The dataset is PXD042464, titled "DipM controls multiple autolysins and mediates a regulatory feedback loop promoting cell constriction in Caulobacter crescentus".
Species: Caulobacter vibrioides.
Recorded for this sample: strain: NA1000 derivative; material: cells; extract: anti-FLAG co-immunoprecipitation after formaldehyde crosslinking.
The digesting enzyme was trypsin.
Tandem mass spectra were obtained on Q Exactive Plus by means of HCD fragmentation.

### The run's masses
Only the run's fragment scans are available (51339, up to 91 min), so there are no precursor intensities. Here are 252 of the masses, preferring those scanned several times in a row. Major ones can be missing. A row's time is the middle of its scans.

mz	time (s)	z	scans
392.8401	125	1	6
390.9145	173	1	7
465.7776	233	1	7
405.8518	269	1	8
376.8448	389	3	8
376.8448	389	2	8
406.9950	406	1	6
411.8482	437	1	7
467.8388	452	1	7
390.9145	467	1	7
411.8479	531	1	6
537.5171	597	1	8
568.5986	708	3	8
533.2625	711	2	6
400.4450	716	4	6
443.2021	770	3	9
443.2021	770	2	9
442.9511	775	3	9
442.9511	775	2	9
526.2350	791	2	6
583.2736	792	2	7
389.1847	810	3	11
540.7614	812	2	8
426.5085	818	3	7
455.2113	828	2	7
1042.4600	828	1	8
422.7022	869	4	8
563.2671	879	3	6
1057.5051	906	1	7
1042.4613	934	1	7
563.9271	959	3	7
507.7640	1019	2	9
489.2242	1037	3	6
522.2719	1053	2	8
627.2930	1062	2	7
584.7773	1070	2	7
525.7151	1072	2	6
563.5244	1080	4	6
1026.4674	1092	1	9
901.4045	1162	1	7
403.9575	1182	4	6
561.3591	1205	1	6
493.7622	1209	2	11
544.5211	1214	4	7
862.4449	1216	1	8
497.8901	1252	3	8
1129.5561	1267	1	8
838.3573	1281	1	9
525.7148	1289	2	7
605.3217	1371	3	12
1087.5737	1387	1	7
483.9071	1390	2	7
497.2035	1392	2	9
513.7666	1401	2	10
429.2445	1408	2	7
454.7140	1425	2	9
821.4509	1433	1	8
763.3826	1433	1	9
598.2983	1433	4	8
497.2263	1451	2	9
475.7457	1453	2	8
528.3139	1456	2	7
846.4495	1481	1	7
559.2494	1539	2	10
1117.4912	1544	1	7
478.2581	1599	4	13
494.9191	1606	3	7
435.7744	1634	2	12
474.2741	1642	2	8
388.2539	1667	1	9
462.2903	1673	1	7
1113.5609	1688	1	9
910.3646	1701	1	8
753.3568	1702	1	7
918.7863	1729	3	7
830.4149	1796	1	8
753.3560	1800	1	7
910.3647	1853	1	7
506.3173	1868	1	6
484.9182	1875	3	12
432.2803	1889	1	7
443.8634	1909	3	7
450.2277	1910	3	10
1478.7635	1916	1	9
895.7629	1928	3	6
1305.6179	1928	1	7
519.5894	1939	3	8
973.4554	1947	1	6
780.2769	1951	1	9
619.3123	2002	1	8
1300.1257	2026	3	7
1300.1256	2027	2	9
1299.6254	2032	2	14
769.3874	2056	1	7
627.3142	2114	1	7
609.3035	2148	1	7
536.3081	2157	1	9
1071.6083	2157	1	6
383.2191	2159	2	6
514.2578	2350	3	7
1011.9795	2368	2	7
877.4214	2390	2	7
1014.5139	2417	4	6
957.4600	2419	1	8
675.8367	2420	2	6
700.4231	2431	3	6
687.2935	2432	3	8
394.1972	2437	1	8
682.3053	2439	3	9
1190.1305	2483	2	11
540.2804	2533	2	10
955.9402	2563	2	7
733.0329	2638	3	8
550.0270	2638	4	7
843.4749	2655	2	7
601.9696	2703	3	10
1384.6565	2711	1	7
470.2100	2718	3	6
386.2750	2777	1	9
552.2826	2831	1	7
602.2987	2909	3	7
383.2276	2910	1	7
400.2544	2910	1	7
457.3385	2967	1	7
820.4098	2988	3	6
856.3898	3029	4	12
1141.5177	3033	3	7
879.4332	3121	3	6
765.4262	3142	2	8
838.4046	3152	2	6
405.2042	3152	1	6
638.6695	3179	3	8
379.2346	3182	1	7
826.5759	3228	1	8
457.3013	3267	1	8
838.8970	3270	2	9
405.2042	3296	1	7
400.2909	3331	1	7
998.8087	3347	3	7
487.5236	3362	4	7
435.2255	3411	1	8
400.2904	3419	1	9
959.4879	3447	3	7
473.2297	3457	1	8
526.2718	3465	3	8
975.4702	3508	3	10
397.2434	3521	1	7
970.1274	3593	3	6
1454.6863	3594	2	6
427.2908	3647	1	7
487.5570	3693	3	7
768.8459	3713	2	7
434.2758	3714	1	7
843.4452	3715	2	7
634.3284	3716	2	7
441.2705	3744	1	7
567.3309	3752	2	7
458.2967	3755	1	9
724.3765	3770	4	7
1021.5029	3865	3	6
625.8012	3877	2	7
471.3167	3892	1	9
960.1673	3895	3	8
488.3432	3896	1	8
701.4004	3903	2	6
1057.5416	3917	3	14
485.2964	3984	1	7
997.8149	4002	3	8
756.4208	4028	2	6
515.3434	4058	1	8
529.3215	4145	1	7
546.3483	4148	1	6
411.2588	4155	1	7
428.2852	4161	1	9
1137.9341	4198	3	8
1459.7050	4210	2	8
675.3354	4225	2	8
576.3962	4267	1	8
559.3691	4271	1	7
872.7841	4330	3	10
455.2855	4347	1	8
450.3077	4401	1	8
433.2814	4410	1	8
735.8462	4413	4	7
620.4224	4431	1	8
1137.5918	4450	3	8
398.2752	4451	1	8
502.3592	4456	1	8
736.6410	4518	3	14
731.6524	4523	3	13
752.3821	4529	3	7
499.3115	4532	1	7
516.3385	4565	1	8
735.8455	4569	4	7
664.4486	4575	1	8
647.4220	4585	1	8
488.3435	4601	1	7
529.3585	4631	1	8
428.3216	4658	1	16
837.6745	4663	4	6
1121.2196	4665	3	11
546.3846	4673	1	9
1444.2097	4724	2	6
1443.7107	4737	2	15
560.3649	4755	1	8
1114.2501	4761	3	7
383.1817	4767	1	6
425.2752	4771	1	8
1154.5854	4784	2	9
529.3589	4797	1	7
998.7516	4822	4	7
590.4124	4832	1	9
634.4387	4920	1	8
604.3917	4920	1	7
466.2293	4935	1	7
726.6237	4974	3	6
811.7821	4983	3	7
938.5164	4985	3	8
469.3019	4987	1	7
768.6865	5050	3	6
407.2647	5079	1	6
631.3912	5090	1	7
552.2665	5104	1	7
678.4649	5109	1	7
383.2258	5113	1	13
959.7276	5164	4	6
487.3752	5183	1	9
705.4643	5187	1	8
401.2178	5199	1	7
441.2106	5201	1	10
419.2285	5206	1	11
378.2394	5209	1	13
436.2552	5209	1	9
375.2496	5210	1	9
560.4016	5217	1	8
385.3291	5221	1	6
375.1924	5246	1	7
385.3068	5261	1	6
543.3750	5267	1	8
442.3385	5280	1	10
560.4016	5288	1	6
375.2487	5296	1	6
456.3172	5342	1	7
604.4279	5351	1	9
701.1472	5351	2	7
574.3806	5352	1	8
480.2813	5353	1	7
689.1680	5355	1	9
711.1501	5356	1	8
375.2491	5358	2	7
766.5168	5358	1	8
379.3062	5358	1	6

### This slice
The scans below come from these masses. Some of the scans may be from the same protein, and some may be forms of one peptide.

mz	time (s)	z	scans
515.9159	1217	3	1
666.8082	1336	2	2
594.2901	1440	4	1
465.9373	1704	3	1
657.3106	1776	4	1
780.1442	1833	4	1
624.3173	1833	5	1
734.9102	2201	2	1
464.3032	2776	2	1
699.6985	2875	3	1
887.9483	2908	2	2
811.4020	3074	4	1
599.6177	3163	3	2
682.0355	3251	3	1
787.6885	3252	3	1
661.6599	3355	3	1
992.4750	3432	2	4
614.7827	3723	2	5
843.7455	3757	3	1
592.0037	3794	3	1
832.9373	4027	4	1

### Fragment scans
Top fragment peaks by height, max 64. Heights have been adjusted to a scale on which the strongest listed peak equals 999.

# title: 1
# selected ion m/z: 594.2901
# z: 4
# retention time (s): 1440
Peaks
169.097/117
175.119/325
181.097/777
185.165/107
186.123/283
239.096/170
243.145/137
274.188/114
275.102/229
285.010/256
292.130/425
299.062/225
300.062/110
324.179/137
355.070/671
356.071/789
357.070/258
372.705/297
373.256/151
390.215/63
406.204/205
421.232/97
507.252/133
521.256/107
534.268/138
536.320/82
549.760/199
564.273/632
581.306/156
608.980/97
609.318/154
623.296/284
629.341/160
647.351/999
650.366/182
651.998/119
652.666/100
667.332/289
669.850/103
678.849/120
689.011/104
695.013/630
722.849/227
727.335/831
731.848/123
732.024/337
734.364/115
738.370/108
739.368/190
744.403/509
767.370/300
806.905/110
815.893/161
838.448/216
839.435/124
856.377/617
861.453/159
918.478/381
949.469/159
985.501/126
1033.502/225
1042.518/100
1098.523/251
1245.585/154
Leading candidate: YQEEGRPAVVFGGKEYGTGSSR, probability 0.99
From: Aconitate hydratase (acnA, A0A0H3CE29)
Annotation: 727.335 = y7; 564.273 = y6; 695.013 = y20³⁺; 856.377 = y8; 292.130 = b2; 175.119 = y1; 667.332 = b12²⁺; 623.296 = y12²⁺; 1098.523 = y11; 275.102 = b2-NH3; 1033.502 = y20-NH3²⁺; 406.204 = y4; 549.760 = y11²⁺; 815.893 = b15-NH3²⁺; 609.318 = y18³⁺ 13C; 1245.585 = y12; 243.145 = int GGK; 507.252 = y5; 651.998 = y19³⁺; 521.256 = y10²⁺; 608.980 = y18³⁺; 390.215 = int FGGK

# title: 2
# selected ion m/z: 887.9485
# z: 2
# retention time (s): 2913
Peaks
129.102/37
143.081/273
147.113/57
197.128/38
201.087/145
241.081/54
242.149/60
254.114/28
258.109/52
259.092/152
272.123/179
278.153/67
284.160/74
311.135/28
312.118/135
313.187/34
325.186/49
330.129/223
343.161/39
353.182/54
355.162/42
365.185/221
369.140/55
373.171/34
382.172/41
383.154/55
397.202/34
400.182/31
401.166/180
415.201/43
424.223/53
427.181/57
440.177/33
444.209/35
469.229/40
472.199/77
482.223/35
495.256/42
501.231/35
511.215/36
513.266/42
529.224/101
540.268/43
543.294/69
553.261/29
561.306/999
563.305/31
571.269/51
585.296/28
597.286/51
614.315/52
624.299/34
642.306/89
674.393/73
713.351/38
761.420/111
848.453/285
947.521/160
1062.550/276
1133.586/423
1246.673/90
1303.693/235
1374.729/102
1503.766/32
Leading candidate: AAEEAGLADVSSLPVSMK, probability 0.99
From: Aconitate hydratase (acnA, A0A0H3CE29)
Annotation: 561.306 = y5; 1133.586 = y11; 848.453 = y8; 1062.550 = y10; 143.081 = b2; 1303.693 = y13; 330.129 = int AEE; 365.185 = y3; 401.166 = b4; 272.123 = b3; 947.521 = y9; 259.092 = int EE; 201.087 = int AE; 312.118 = int AEE-H2O; 761.420 = y7; 1374.729 = y14; 529.224 = b6; 1246.673 = y12; 642.306 = b7; 472.199 = b5; 284.160 = int PVS; 674.393 = y6; 543.294 = y5-H2O; 278.153 = y2; 242.149 = int AGL; 147.113 = y1; 383.154 = b4-H2O; 241.081 = int EE-H2O; 614.315 = a7; 258.109 = int EAG; 415.201 = int PVSM; 713.351 = b8; 197.128 = int PV; 129.102 = y1-H2O; 511.215 = b6-H2O; 444.209 = a5; 501.231 = a6; 313.187 = int AGLA; 624.299 = b7-H2O; 373.171 = a4; 1503.766 = y15; 254.114 = b3-H2O

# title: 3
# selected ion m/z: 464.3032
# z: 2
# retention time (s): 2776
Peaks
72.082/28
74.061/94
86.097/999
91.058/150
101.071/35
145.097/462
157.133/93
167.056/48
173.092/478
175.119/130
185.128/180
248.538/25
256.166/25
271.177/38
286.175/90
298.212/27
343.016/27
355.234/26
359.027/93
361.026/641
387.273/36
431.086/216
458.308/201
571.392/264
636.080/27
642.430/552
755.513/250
Leading candidate: TAIALAVLR, probability 0.99
From: ABC transporter, ATP-binding protein (CCNA_01586, A0A0H3C8C0)
Annotation: 86.097 = immonium L/I; 642.430 = y6; 173.092 = b2; 145.097 = a2; 571.392 = y5; 755.513 = y7; 458.308 = y4; 185.128 = int AI; 175.119 = y1; 74.061 = a1; 157.133 = int AI-CO; 286.175 = b3; 271.177 = y2-NH3; 387.273 = y3; 72.082 = immonium V; 298.212 = int IAL; 355.234 = int ALAV; 256.166 = int AIA

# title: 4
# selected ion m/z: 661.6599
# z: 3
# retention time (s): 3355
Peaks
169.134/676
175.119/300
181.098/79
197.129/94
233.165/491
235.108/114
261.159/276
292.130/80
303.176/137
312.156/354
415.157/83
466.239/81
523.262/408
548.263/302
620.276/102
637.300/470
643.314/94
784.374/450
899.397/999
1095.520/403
Leading candidate: FLIDNGVEPVDFNGYGAR, probability 0.99
From: Aconitate hydratase (acnA, A0A0H3CE29)
Annotation: 899.397 = y8; 169.134 = int PV-CO; 233.165 = a2; 637.300 = y6; 784.374 = y7; 523.262 = y5; 1095.520 = y10; 312.156 = int PVD; 548.263 = y10²⁺; 175.119 = y1; 261.159 = b2; 303.176 = y3; 620.276 = y6-NH3; 197.129 = int PV; 466.239 = y4; 292.130 = int YGA

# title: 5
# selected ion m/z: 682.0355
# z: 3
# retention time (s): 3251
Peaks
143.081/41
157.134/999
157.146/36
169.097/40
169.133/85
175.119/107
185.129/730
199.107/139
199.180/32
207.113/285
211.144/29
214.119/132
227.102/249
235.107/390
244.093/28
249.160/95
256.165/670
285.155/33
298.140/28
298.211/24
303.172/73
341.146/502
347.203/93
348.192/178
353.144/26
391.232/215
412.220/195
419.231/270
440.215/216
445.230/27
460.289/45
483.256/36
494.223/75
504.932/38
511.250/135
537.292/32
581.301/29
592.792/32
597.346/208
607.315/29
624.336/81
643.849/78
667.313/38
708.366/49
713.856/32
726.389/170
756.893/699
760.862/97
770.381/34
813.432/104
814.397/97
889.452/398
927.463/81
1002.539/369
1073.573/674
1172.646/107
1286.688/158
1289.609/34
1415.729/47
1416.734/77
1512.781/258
Leading candidate: AIAYIPENVALYEHLTAR, probability 0.99
From: ABC transporter, ATP-binding protein (CCNA_01586, A0A0H3C8C0)
Annotation: 157.134 = a2; 185.129 = b2; 756.893 = y13²⁺; 1073.573 = y9; 256.165 = b3; 341.146 = int PEN; 889.452 = y7; 235.107 = int AY; 1002.539 = y8; 207.113 = int AY-CO; 419.231 = b4; 1512.781 = y13; 227.102 = int PE; 440.215 = int PENV; 391.232 = a4; 597.346 = y5; 348.192 = int IAY; 726.389 = y6; 1286.688 = y11; 199.107 = int PE-CO; 511.250 = int PENVA; 214.119 = int NV; 175.119 = y1; 1172.646 = y10; 813.432 = y14²⁺; 347.203 = y3; 624.336 = int PENVAL; 643.849 = y11²⁺; 1416.734 = y12 13C; 708.366 = y12²⁺; 1415.729 = y12; 460.289 = y4; 285.155 = int NVA; 537.292 = y9²⁺; 211.144 = int IP; 244.093 = int EN; 445.230 = y7²⁺

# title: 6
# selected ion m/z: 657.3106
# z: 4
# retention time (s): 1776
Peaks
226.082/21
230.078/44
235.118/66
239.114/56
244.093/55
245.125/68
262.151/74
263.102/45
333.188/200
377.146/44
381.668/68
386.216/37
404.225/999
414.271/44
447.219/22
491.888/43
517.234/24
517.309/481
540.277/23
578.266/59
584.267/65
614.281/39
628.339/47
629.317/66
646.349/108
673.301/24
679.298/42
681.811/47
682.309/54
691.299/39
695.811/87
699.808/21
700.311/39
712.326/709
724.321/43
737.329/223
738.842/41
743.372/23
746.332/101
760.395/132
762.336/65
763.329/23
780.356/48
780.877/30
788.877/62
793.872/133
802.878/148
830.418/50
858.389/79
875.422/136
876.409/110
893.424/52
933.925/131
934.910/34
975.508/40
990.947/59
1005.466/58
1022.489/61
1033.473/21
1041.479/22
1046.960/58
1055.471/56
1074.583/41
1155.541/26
Leading candidate: GAGPKEGDPHSHGYTLFDNEIAASR, probability 0.99
From: Transketolase (CCNA_03735, A0A0H3CFS6)
Annotation: 404.225 = y4; 712.326 = b8; 517.309 = y5; 737.329 = b15-H2O²⁺; 333.188 = y3; 802.878 = b16²⁺; 875.422 = y8; 793.872 = b16-H2O²⁺; 760.395 = y7; 933.925 = b18²⁺; 876.409 = b17²⁺; 646.349 = y6; 746.332 = b15²⁺; 695.811 = b14²⁺; 858.389 = y8-NH3; 262.151 = y2; 245.125 = y2-NH3; 235.118 = int PH; 788.877 = y14-NH3²⁺; 1022.489 = y9; 990.947 = b19²⁺; 1005.466 = y9-NH3; 1046.960 = b20-NH3²⁺; 1055.471 = b20²⁺; 244.093 = int NE; 628.339 = y6-H2O; 263.102 = int FD; 377.146 = int FDN; 230.078 = int DN; 679.298 = int PHSHGY; 614.281 = b13²⁺; 386.216 = y4-H2O; 517.234 = b11²⁺; 540.277 = b6; 743.372 = y7-NH3; 226.082 = int NE-H2O; 1033.473 = b11

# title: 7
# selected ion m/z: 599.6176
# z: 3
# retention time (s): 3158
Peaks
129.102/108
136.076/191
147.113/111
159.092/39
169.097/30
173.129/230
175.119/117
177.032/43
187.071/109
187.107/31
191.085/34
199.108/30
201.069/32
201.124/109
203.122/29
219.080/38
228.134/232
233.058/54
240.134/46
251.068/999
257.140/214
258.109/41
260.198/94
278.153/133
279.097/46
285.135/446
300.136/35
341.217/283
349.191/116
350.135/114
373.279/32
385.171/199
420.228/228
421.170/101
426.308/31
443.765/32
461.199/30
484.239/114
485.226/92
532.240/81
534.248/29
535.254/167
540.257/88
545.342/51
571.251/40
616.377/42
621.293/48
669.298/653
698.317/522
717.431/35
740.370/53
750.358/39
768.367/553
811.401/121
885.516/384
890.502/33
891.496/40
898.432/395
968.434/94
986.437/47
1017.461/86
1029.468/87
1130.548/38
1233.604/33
Leading candidate: HFPTGEVMSIYDAAMK, probability 0.99
From: Aconitate hydratase (acnA, A0A0H3CE29)
Annotation: 669.298 = b6; 768.367 = b7; 698.317 = y6; 285.135 = b2; 898.432 = y8; 173.129 = int SI-CO; 420.228 = y4; 257.140 = a2; 385.171 = int PTGE; 136.076 = immonium Y; 535.254 = y5; 278.153 = y2; 811.401 = y7; 349.191 = y3; 350.135 = int YDA; 484.239 = int PTGEV; 147.113 = y1; 201.124 = int SI; 187.071 = int GE; 129.102 = y1-H2O; 421.170 = int YDAA; 968.434 = b9-H2O; 540.257 = b5; 1029.468 = y9; 740.370 = a7; 986.437 = b9; 279.097 = int YD; 258.109 = int DAA; 750.358 = b7-H2O; 219.080 = int MS; 191.085 = int MS-CO; 201.069 = int MS-H2O; 199.108 = int PT

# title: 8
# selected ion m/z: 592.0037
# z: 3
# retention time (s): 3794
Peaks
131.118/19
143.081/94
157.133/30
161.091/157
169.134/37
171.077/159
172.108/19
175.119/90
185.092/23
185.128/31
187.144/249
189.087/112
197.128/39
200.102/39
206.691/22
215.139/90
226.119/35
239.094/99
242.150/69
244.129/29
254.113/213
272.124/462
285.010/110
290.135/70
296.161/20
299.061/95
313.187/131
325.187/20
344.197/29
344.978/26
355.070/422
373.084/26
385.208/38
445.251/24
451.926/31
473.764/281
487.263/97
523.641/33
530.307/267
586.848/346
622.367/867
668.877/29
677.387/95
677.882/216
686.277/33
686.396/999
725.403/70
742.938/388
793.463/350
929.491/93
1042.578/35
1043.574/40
Leading candidate: STTLQAILGFVRPSAGR, probability 0.99
From: ABC transporter, ATP-binding protein (CCNA_01586, A0A0H3C8C0)
Annotation: 686.396 = y13²⁺; 622.367 = y12²⁺; 272.124 = b3-H2O; 742.938 = y14²⁺; 793.463 = y15²⁺; 586.848 = y11²⁺; 473.764 = y9²⁺; 530.307 = y10²⁺; 187.144 = int TL-CO; 677.882 = y13-NH3²⁺; 171.077 = b2-H2O; 161.091 = a2; 313.187 = int LQA; 189.087 = b2; 487.263 = y5; 677.387 = y13-H2O²⁺; 929.491 = y9-NH3; 215.139 = int TL; 175.119 = y1; 725.403 = y7-NH3; 290.135 = b3; 242.150 = int LQ; 1043.574 = y10-NH3 13C; 200.102 = int QA; 197.128 = int TL-H2O; 385.208 = b4-H2O; 1042.578 = y10-NH3; 185.128 = int AI; 157.133 = int AI-CO; 445.251 = y8²⁺; 185.092 = int PS; 172.108 = int QA-CO

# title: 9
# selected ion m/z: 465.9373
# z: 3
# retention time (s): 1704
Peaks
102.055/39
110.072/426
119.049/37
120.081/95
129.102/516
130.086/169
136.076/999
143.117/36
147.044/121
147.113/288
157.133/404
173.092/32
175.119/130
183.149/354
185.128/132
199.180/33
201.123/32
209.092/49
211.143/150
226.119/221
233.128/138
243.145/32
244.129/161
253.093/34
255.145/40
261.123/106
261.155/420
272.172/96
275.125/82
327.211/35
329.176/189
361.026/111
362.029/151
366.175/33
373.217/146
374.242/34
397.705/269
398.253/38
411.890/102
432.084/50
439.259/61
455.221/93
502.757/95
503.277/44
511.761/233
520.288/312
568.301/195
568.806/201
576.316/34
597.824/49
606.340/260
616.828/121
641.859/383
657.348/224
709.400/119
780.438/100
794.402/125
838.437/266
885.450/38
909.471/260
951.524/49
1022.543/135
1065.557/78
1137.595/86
Leading candidate: LAGLRPVADEINK, probability 0.99
From: ABC transporter, ATP-binding protein (CCNA_01586, A0A0H3C8C0)
Annotation: 129.102 = y1-H2O; 261.155 = y2; 157.133 = a2; 641.859 = y12²⁺; 147.113 = y1; 606.340 = y11²⁺; 130.086 = y1-NH3; 244.129 = y2-NH3; 185.128 = b2; 616.828 = b12-NH3²⁺; 597.824 = y11-NH3²⁺; 503.277 = y4; 102.055 = immonium E; 398.253 = int AGLR; 327.211 = int GLR; 374.242 = y3; 243.145 = y2-H2O

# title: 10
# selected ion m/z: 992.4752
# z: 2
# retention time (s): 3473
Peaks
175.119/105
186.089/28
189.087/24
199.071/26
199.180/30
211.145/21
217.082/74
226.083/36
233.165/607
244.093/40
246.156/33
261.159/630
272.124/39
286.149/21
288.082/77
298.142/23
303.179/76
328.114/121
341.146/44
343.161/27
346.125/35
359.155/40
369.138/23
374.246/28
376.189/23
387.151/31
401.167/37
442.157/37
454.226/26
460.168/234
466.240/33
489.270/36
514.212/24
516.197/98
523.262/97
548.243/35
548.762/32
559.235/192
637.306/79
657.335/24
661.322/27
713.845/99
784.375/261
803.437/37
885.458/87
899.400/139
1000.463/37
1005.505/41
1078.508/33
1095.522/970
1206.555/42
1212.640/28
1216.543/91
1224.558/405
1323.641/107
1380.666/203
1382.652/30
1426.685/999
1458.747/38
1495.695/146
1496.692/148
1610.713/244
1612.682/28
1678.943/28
Compared with scan 4, this peptide measures about 0.98 Da heavier. Recurring here: scan 4's y1, y3, y4, y5, y6, y7, y8 and y10.
Leading candidate: FLIDN(deam)GVEPVDFNGYGAR, probability 0.99
From: Aconitate hydratase (acnA, A0A0H3CE29)
Annotation: 1095.522 = y10; 261.159 = b2; 233.165 = a2; 1224.558 = y11; 784.375 = y7; 1610.713 = y15; 1380.666 = y13; 1496.692 = y14 13C; 1495.695 = y14; 899.400 = y8; 1323.641 = y12; 175.119 = y1; 523.262 = y5; 637.306 = y6; 288.082 = int DN(deam)G; 303.179 = y3; 1206.555 = y11-H2O; 272.124 = int N(deam)GV; 401.167 = int IDN(deam)G; 489.270 = b4; 1078.508 = y10-NH3; 246.156 = y2; 466.240 = y4; 387.151 = int DN(deam)GV; 374.246 = b3; 661.322 = b6; 286.149 = y3-NH3

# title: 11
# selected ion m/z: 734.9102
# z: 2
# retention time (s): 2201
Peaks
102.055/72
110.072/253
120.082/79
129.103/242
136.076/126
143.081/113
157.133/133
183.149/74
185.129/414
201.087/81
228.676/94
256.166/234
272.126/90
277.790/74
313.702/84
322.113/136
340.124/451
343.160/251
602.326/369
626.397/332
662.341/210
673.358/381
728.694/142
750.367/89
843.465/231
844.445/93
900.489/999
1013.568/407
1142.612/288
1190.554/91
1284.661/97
Leading candidate: IAAAELGGLAPTQTR, probability 0.99
From: histidine kinase (CCNA_03675, A0A0H3CCT3)
Annotation: 900.489 = y9; 185.129 = b2; 1013.568 = y10; 673.358 = y6; 602.326 = y5; 1142.612 = y11; 343.160 = int AAAE; 256.166 = b3; 843.465 = y8; 157.133 = a2; 143.081 = int AA; 272.126 = int AAE; 201.087 = int AE; 102.055 = immonium E

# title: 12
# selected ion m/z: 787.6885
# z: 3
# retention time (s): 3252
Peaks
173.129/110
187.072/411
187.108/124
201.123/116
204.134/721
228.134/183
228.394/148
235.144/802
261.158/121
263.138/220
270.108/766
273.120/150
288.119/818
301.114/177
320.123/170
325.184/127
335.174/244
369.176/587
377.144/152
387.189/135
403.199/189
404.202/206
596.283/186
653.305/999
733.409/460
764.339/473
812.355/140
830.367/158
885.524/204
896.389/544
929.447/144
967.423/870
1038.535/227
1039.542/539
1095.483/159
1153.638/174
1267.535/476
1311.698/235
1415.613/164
Leading candidate: DATVQMTTVFGDGAADQGGGFMGK, probability 0.90
From: AIM24 family protein (CCNA_01172, A0A0H3C5S8)
Annotation: 653.305 = y7; 967.423 = y10; 288.119 = b3; 270.108 = b3-H2O; 204.134 = y2; 369.176 = b4-H2O; 896.389 = y9; 1267.535 = y14; 764.339 = y8-NH3; 187.072 = b2; 335.174 = y3; 596.283 = y6; 228.134 = int VQ; 301.114 = int DQG; 320.123 = int FGD; 1095.483 = y12; 830.367 = b8-H2O; 377.144 = int FGDG; 929.447 = b9-H2O; 387.189 = b4; 187.108 = y2-NH3; 201.123 = int TV; 173.129 = int TV-CO

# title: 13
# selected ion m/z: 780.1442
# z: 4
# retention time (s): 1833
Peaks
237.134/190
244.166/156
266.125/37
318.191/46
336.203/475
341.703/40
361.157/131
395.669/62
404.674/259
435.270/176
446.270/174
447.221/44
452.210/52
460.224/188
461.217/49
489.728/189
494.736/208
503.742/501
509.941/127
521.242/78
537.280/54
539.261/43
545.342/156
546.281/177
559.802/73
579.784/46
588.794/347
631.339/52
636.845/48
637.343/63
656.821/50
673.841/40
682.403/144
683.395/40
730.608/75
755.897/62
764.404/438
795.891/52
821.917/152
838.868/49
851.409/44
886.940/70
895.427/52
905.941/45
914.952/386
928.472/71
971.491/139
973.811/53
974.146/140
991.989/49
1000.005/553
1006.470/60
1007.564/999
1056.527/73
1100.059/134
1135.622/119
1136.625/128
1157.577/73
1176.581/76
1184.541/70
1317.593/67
Leading candidate: VVHVMTHDSIGLGEDGPTHQPVEHVASLR, probability 0.99
From: Transketolase (CCNA_03735, A0A0H3CFS6)
Annotation: 1007.564 = y9; 1000.005 = y19²⁺; 503.742 = b9²⁺; 336.203 = b3; 764.404 = y14²⁺; 914.952 = y17²⁺; 588.794 = b11²⁺; 494.736 = b9-H2O²⁺; 237.134 = int VH; 460.224 = b8²⁺; 435.270 = b4; 446.270 = y4; 545.342 = y5; 821.917 = y15²⁺; 682.403 = y6; 974.146 = y27³⁺ 13C; 971.491 = y18²⁺; 1100.059 = y21²⁺; 1136.625 = y10 13C; 509.941 = y14³⁺; 1135.622 = y10; 1176.581 = b11; 730.608 = y27⁴⁺; 1157.577 = y22²⁺; 559.802 = y10-NH3²⁺; 637.343 = y11²⁺ 13C; 755.897 = y14-NH3²⁺; 1006.470 = b9; 973.811 = y27³⁺; 795.891 = b15²⁺; 636.845 = y11²⁺; 579.784 = b11-H2O²⁺; 318.191 = b3-H2O; 905.941 = y17-H2O²⁺; 673.841 = b13²⁺; 341.703 = y6²⁺; 266.125 = int HQ

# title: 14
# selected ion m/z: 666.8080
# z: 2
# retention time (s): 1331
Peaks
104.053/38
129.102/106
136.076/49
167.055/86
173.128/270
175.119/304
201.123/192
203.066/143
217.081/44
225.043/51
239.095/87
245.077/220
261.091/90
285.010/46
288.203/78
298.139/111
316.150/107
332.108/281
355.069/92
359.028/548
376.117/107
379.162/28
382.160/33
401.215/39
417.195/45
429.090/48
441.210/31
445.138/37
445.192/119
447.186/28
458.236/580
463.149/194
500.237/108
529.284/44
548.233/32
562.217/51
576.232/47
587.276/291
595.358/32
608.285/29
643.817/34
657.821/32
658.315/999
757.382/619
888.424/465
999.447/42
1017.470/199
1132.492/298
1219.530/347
Leading candidate: ISDEMVAEGPER, probability 0.99
From: ABC transporter, ATP-binding protein (CCNA_01586, A0A0H3C8C0)
Annotation: 658.315 = y6; 757.382 = y7; 458.236 = y4; 888.424 = y8; 1219.530 = y11; 175.119 = y1; 1132.492 = y10; 587.276 = y5; 332.108 = int SDE; 173.128 = a2; 245.077 = int DE; 1017.470 = y9; 463.149 = int SDEM; 201.123 = b2; 203.066 = int SD; 445.192 = b4; 298.139 = b3-H2O; 316.150 = b3; 376.117 = int DEM; 261.091 = int EM; 576.232 = b5; 417.195 = a4; 217.081 = int DE-CO; 999.447 = y9-H2O; 401.215 = y3; 104.053 = immonium M; 441.210 = y4-NH3

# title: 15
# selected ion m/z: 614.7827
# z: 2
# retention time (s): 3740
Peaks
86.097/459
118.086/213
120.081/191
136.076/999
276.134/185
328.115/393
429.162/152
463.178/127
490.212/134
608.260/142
Leading candidate: no reliable match

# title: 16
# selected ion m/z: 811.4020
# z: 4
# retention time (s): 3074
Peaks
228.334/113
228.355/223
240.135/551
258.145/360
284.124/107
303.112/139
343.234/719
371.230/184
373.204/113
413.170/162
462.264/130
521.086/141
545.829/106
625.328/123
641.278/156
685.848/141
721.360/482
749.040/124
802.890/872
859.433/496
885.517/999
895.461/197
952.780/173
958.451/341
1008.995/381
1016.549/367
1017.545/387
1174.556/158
Leading candidate: LSGIPEGELDSQGGNALYAYIHPDDREAVR, probability 0.90
From: histidine kinase (CCNA_03675, A0A0H3CCT3)
Annotation: 802.890 = y13²⁺; 343.234 = a4; 240.135 = b3-H2O; 859.433 = y14²⁺; 721.360 = y12²⁺; 1008.995 = y18²⁺; 258.145 = b3; 371.230 = b4; 641.278 = int PEGELD; 685.848 = y11²⁺; 373.204 = y6²⁺; 284.124 = int PEG

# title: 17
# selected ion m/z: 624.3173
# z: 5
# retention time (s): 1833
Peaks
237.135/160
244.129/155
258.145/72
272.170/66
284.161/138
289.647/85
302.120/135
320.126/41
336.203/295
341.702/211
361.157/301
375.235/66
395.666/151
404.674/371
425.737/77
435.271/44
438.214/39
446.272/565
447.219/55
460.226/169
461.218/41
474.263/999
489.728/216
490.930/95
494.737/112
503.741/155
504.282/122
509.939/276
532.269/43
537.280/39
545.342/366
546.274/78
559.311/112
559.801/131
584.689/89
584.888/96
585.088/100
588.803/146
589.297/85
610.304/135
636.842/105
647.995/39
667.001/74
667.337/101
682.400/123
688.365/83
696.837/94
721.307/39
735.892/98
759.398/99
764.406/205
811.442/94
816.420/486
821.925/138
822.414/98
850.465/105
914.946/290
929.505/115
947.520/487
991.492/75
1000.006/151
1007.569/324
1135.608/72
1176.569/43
Same neutral mass as scan 13, at another charge and at about the same time. Recurring here: scan 13's y9, y10, y11²⁺, y14²⁺, y14³⁺, y15²⁺, y17²⁺ and y19²⁺.
Leading candidate: VVHVMTHDSIGLGEDGPTHQPVEHVASLR, probability 0.99
From: Transketolase (CCNA_03735, A0A0H3CFS6)
Annotation: 446.272 = y4; 545.342 = y5; 1007.569 = y9; 336.203 = b3; 914.946 = y17²⁺; 509.939 = y14³⁺; 341.702 = y6²⁺; 764.406 = y14²⁺; 460.226 = b8²⁺; 237.135 = int VH; 503.741 = b9²⁺; 1000.006 = y19²⁺; 588.803 = b11²⁺; 821.925 = y15²⁺; 610.304 = y17³⁺; 559.801 = y10-NH3²⁺; 682.400 = y6; 504.282 = y9²⁺; 494.737 = b9-H2O²⁺; 559.311 = y10-H2O²⁺; 636.842 = y11²⁺; 667.337 = y19³⁺ 13C; 585.088 = y27⁵⁺ 13C2; 735.892 = y13²⁺; 584.888 = y27⁵⁺ 13C; 490.930 = y13³⁺; 811.442 = y7; 584.689 = y27⁵⁺; 991.492 = y19-NH3²⁺; 667.001 = y19³⁺; 1135.608 = y10; 258.145 = int SIG; 375.235 = y3; 435.271 = b4; 1176.569 = b11; 647.995 = y18³⁺

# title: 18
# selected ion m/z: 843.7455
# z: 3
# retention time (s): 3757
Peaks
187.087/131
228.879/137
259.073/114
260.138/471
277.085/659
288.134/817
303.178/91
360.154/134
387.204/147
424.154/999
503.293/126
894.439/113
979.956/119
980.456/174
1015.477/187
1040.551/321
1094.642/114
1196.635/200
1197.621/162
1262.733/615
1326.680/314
Leading candidate: TWVIAGDGC(cam)LMEGVSHEAISIAGR, probability 0.90
From: Transketolase (CCNA_03735, A0A0H3CFS6)
Annotation: 288.134 = b2; 260.138 = a2; 1040.551 = y10; 1196.635 = y12; 1015.477 = y20²⁺; 980.456 = y19²⁺ 13C; 387.204 = b3; 503.293 = y5; 979.956 = y19²⁺; 303.178 = y3

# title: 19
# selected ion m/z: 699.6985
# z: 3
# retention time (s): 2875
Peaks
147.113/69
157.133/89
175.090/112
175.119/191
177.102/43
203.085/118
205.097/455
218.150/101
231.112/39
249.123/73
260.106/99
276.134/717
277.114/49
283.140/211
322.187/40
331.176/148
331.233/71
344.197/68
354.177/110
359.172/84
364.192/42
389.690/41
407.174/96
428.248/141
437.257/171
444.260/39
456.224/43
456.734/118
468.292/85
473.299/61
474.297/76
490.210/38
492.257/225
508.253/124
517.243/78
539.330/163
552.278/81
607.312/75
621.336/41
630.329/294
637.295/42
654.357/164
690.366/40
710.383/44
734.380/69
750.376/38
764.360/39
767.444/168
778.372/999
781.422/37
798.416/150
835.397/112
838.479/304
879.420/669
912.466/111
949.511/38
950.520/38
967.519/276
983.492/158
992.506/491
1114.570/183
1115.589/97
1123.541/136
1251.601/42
Leading candidate: AMKGELPANAFEALDAHIAK, probability 0.99
From: Transketolase (CCNA_03735, A0A0H3CFS6)
Annotation: 838.479 = y8; 630.329 = b6; 967.519 = y9; 492.257 = b10²⁺; 283.140 = int PAN; 767.444 = y7; 654.357 = y6; 539.330 = y5; 983.492 = b10; 798.416 = b8; 331.176 = b3; 428.248 = int KGEL; 203.085 = b2; 456.734 = b9²⁺; 175.090 = a2; 912.466 = b9; 354.177 = int PANA; 218.150 = y2; 468.292 = y4; 517.243 = b5; 331.233 = y3; 147.113 = y1; 734.380 = y14²⁺; 364.192 = b7²⁺; 322.187 = int AHI; 950.520 = y9-H2O 13C; 949.511 = y9-H2O

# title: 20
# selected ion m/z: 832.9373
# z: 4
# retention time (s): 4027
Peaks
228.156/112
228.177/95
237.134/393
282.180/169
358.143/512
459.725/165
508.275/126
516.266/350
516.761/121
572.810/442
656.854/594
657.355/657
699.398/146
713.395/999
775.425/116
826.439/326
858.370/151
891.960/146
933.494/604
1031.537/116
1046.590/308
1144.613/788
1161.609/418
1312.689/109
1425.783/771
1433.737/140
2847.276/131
Leading candidate: VHSGSALEHLIPAIPEMIGGSADLTGSNNTLVK, probability 0.90
From: Transketolase (CCNA_03735, A0A0H3CFS6)
Annotation: 713.395 = b14²⁺; 1144.613 = b11; 1425.783 = b14; 657.355 = b13²⁺ 13C; 933.494 = y9; 656.854 = b13²⁺; 358.143 = int PEM; 572.810 = b11²⁺; 1161.609 = y11; 237.134 = b2; 516.266 = b10²⁺; 826.439 = b16²⁺; 1046.590 = y10; 282.180 = int IPA; 459.725 = b9²⁺; 891.960 = b17²⁺; 1433.737 = y15; 508.275 = b15³⁺; 775.425 = y7; 1031.537 = b10; 1312.689 = b13

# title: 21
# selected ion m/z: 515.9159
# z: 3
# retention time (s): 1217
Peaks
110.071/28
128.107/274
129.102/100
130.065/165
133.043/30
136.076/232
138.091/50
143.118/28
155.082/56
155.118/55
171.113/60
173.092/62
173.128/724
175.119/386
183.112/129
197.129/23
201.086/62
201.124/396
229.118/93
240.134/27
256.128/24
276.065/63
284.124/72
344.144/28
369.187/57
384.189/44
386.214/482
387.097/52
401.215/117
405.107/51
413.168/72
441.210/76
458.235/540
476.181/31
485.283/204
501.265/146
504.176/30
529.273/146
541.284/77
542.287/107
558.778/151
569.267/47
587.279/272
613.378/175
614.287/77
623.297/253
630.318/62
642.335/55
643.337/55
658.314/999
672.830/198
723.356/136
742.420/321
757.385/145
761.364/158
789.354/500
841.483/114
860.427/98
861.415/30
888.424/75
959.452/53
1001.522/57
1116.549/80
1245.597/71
Against scan 14, the neutral mass is about 213.12 Da heavier. Recurring here: that scan's y1, y3, y4, y5 and y7. Moved by the same mass: that scan's b3 to 529.273 (b5 here), b4 to 658.314 (b6 here), b5 to 789.354 (b7 here).
Leading candidate: GRISDEMVAEGPER, probability 0.99
From: ABC transporter, ATP-binding protein (CCNA_01586, A0A0H3C8C0)
Annotation: 658.314 = b6; 458.235 = y4; 789.354 = b7; 175.119 = y1; 587.279 = y5; 761.364 = a7; 529.273 = b5; 757.385 = y7; 401.215 = y3; 860.427 = a8; 441.210 = y4-NH3; 888.424 = b8; 284.124 = int EGP; 413.168 = int EGPE; 630.318 = a6; 569.267 = y5-H2O; 384.189 = y3-NH3
Apparently also in the isolation window: VTVEDC(cam)VEKVPNR, charge 3, m/z 515.60; its peaks: 201.124 = b2; 386.214 = y3; 485.283 = y4; 613.378 = y5; 742.420 = y6; 841.483 = y7; 1001.522 = y8; 1116.549 = y9

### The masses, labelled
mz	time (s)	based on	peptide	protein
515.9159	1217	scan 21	GRISDEMVAEGPER	ABC transporter, ATP-binding protein (A0A0H3C8C0)
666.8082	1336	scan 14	ISDEMVAEGPER	ABC transporter, ATP-binding protein (A0A0H3C8C0)
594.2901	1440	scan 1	YQEEGRPAVVFGGKEYGTGSSR	acnA
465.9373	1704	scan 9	LAGLRPVADEINK	ABC transporter, ATP-binding protein (A0A0H3C8C0)
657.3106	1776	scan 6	GAGPKEGDPHSHGYTLFDNEIAASR	Transketolase (A0A0H3CFS6)
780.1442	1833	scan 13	VVHVMTHDSIGLGEDGPTHQPVEHVASLR	Transketolase (A0A0H3CFS6)
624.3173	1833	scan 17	VVHVMTHDSIGLGEDGPTHQPVEHVASLR	Transketolase (A0A0H3CFS6)
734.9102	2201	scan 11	IAAAELGGLAPTQTR	histidine kinase (A0A0H3CCT3)
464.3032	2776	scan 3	TAIALAVLR	ABC transporter, ATP-binding protein (A0A0H3C8C0)
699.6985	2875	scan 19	AMKGELPANAFEALDAHIAK	Transketolase (A0A0H3CFS6)
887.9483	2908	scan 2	AAEEAGLADVSSLPVSMK	acnA
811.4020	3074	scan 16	LSGIPEGELDSQGGNALYAYIHPDDREAVR	histidine kinase (A0A0H3CCT3)
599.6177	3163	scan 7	HFPTGEVMSIYDAAMK	acnA
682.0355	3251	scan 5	AIAYIPENVALYEHLTAR	ABC transporter, ATP-binding protein (A0A0H3C8C0)
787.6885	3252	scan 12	DATVQMTTVFGDGAADQGGGFMGK	AIM24 family protein (A0A0H3C5S8)
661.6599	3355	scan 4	FLIDNGVEPVDFNGYGAR	acnA
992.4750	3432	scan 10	FLIDN(deam)GVEPVDFNGYGAR	acnA
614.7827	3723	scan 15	unknown	-
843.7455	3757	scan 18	TWVIAGDGC(cam)LMEGVSHEAISIAGR	Transketolase (A0A0H3CFS6)
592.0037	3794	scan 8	STTLQAILGFVRPSAGR	ABC transporter, ATP-binding protein (A0A0H3C8C0)
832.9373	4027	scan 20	VHSGSALEHLIPAIPEMIGGSADLTGSNNTLVK	Transketolase (A0A0H3CFS6)

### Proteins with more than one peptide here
- Scans 1, 2, 4, 7 and 10: 4 peptides of Aconitate hydratase (acnA, A0A0H3CE29). These scans cover residues 27-44, 694-711 and 743-780 of its 895 residues.
- Scans 3, 5, 8, 9, 14 and 21: 6 peptides of ABC transporter, ATP-binding protein (CCNA_01586, A0A0H3C8C0). These scans cover residues 46-62, 80-97, 106-118, 145-153 and 212-225 of its 241 residues.
- Scans 6, 13, 17, 18, 19 and 20: 5 peptides of Transketolase (CCNA_03735, A0A0H3CFS6). These scans cover residues 148-171, 247-271, 321-340, 352-384 and 449-477 of its 653 residues.
- Scans 11 and 16: 2 peptides of histidine kinase (CCNA_03675, A0A0H3CCT3). These scans cover residues 183-212 and 342-356 of its 612 residues.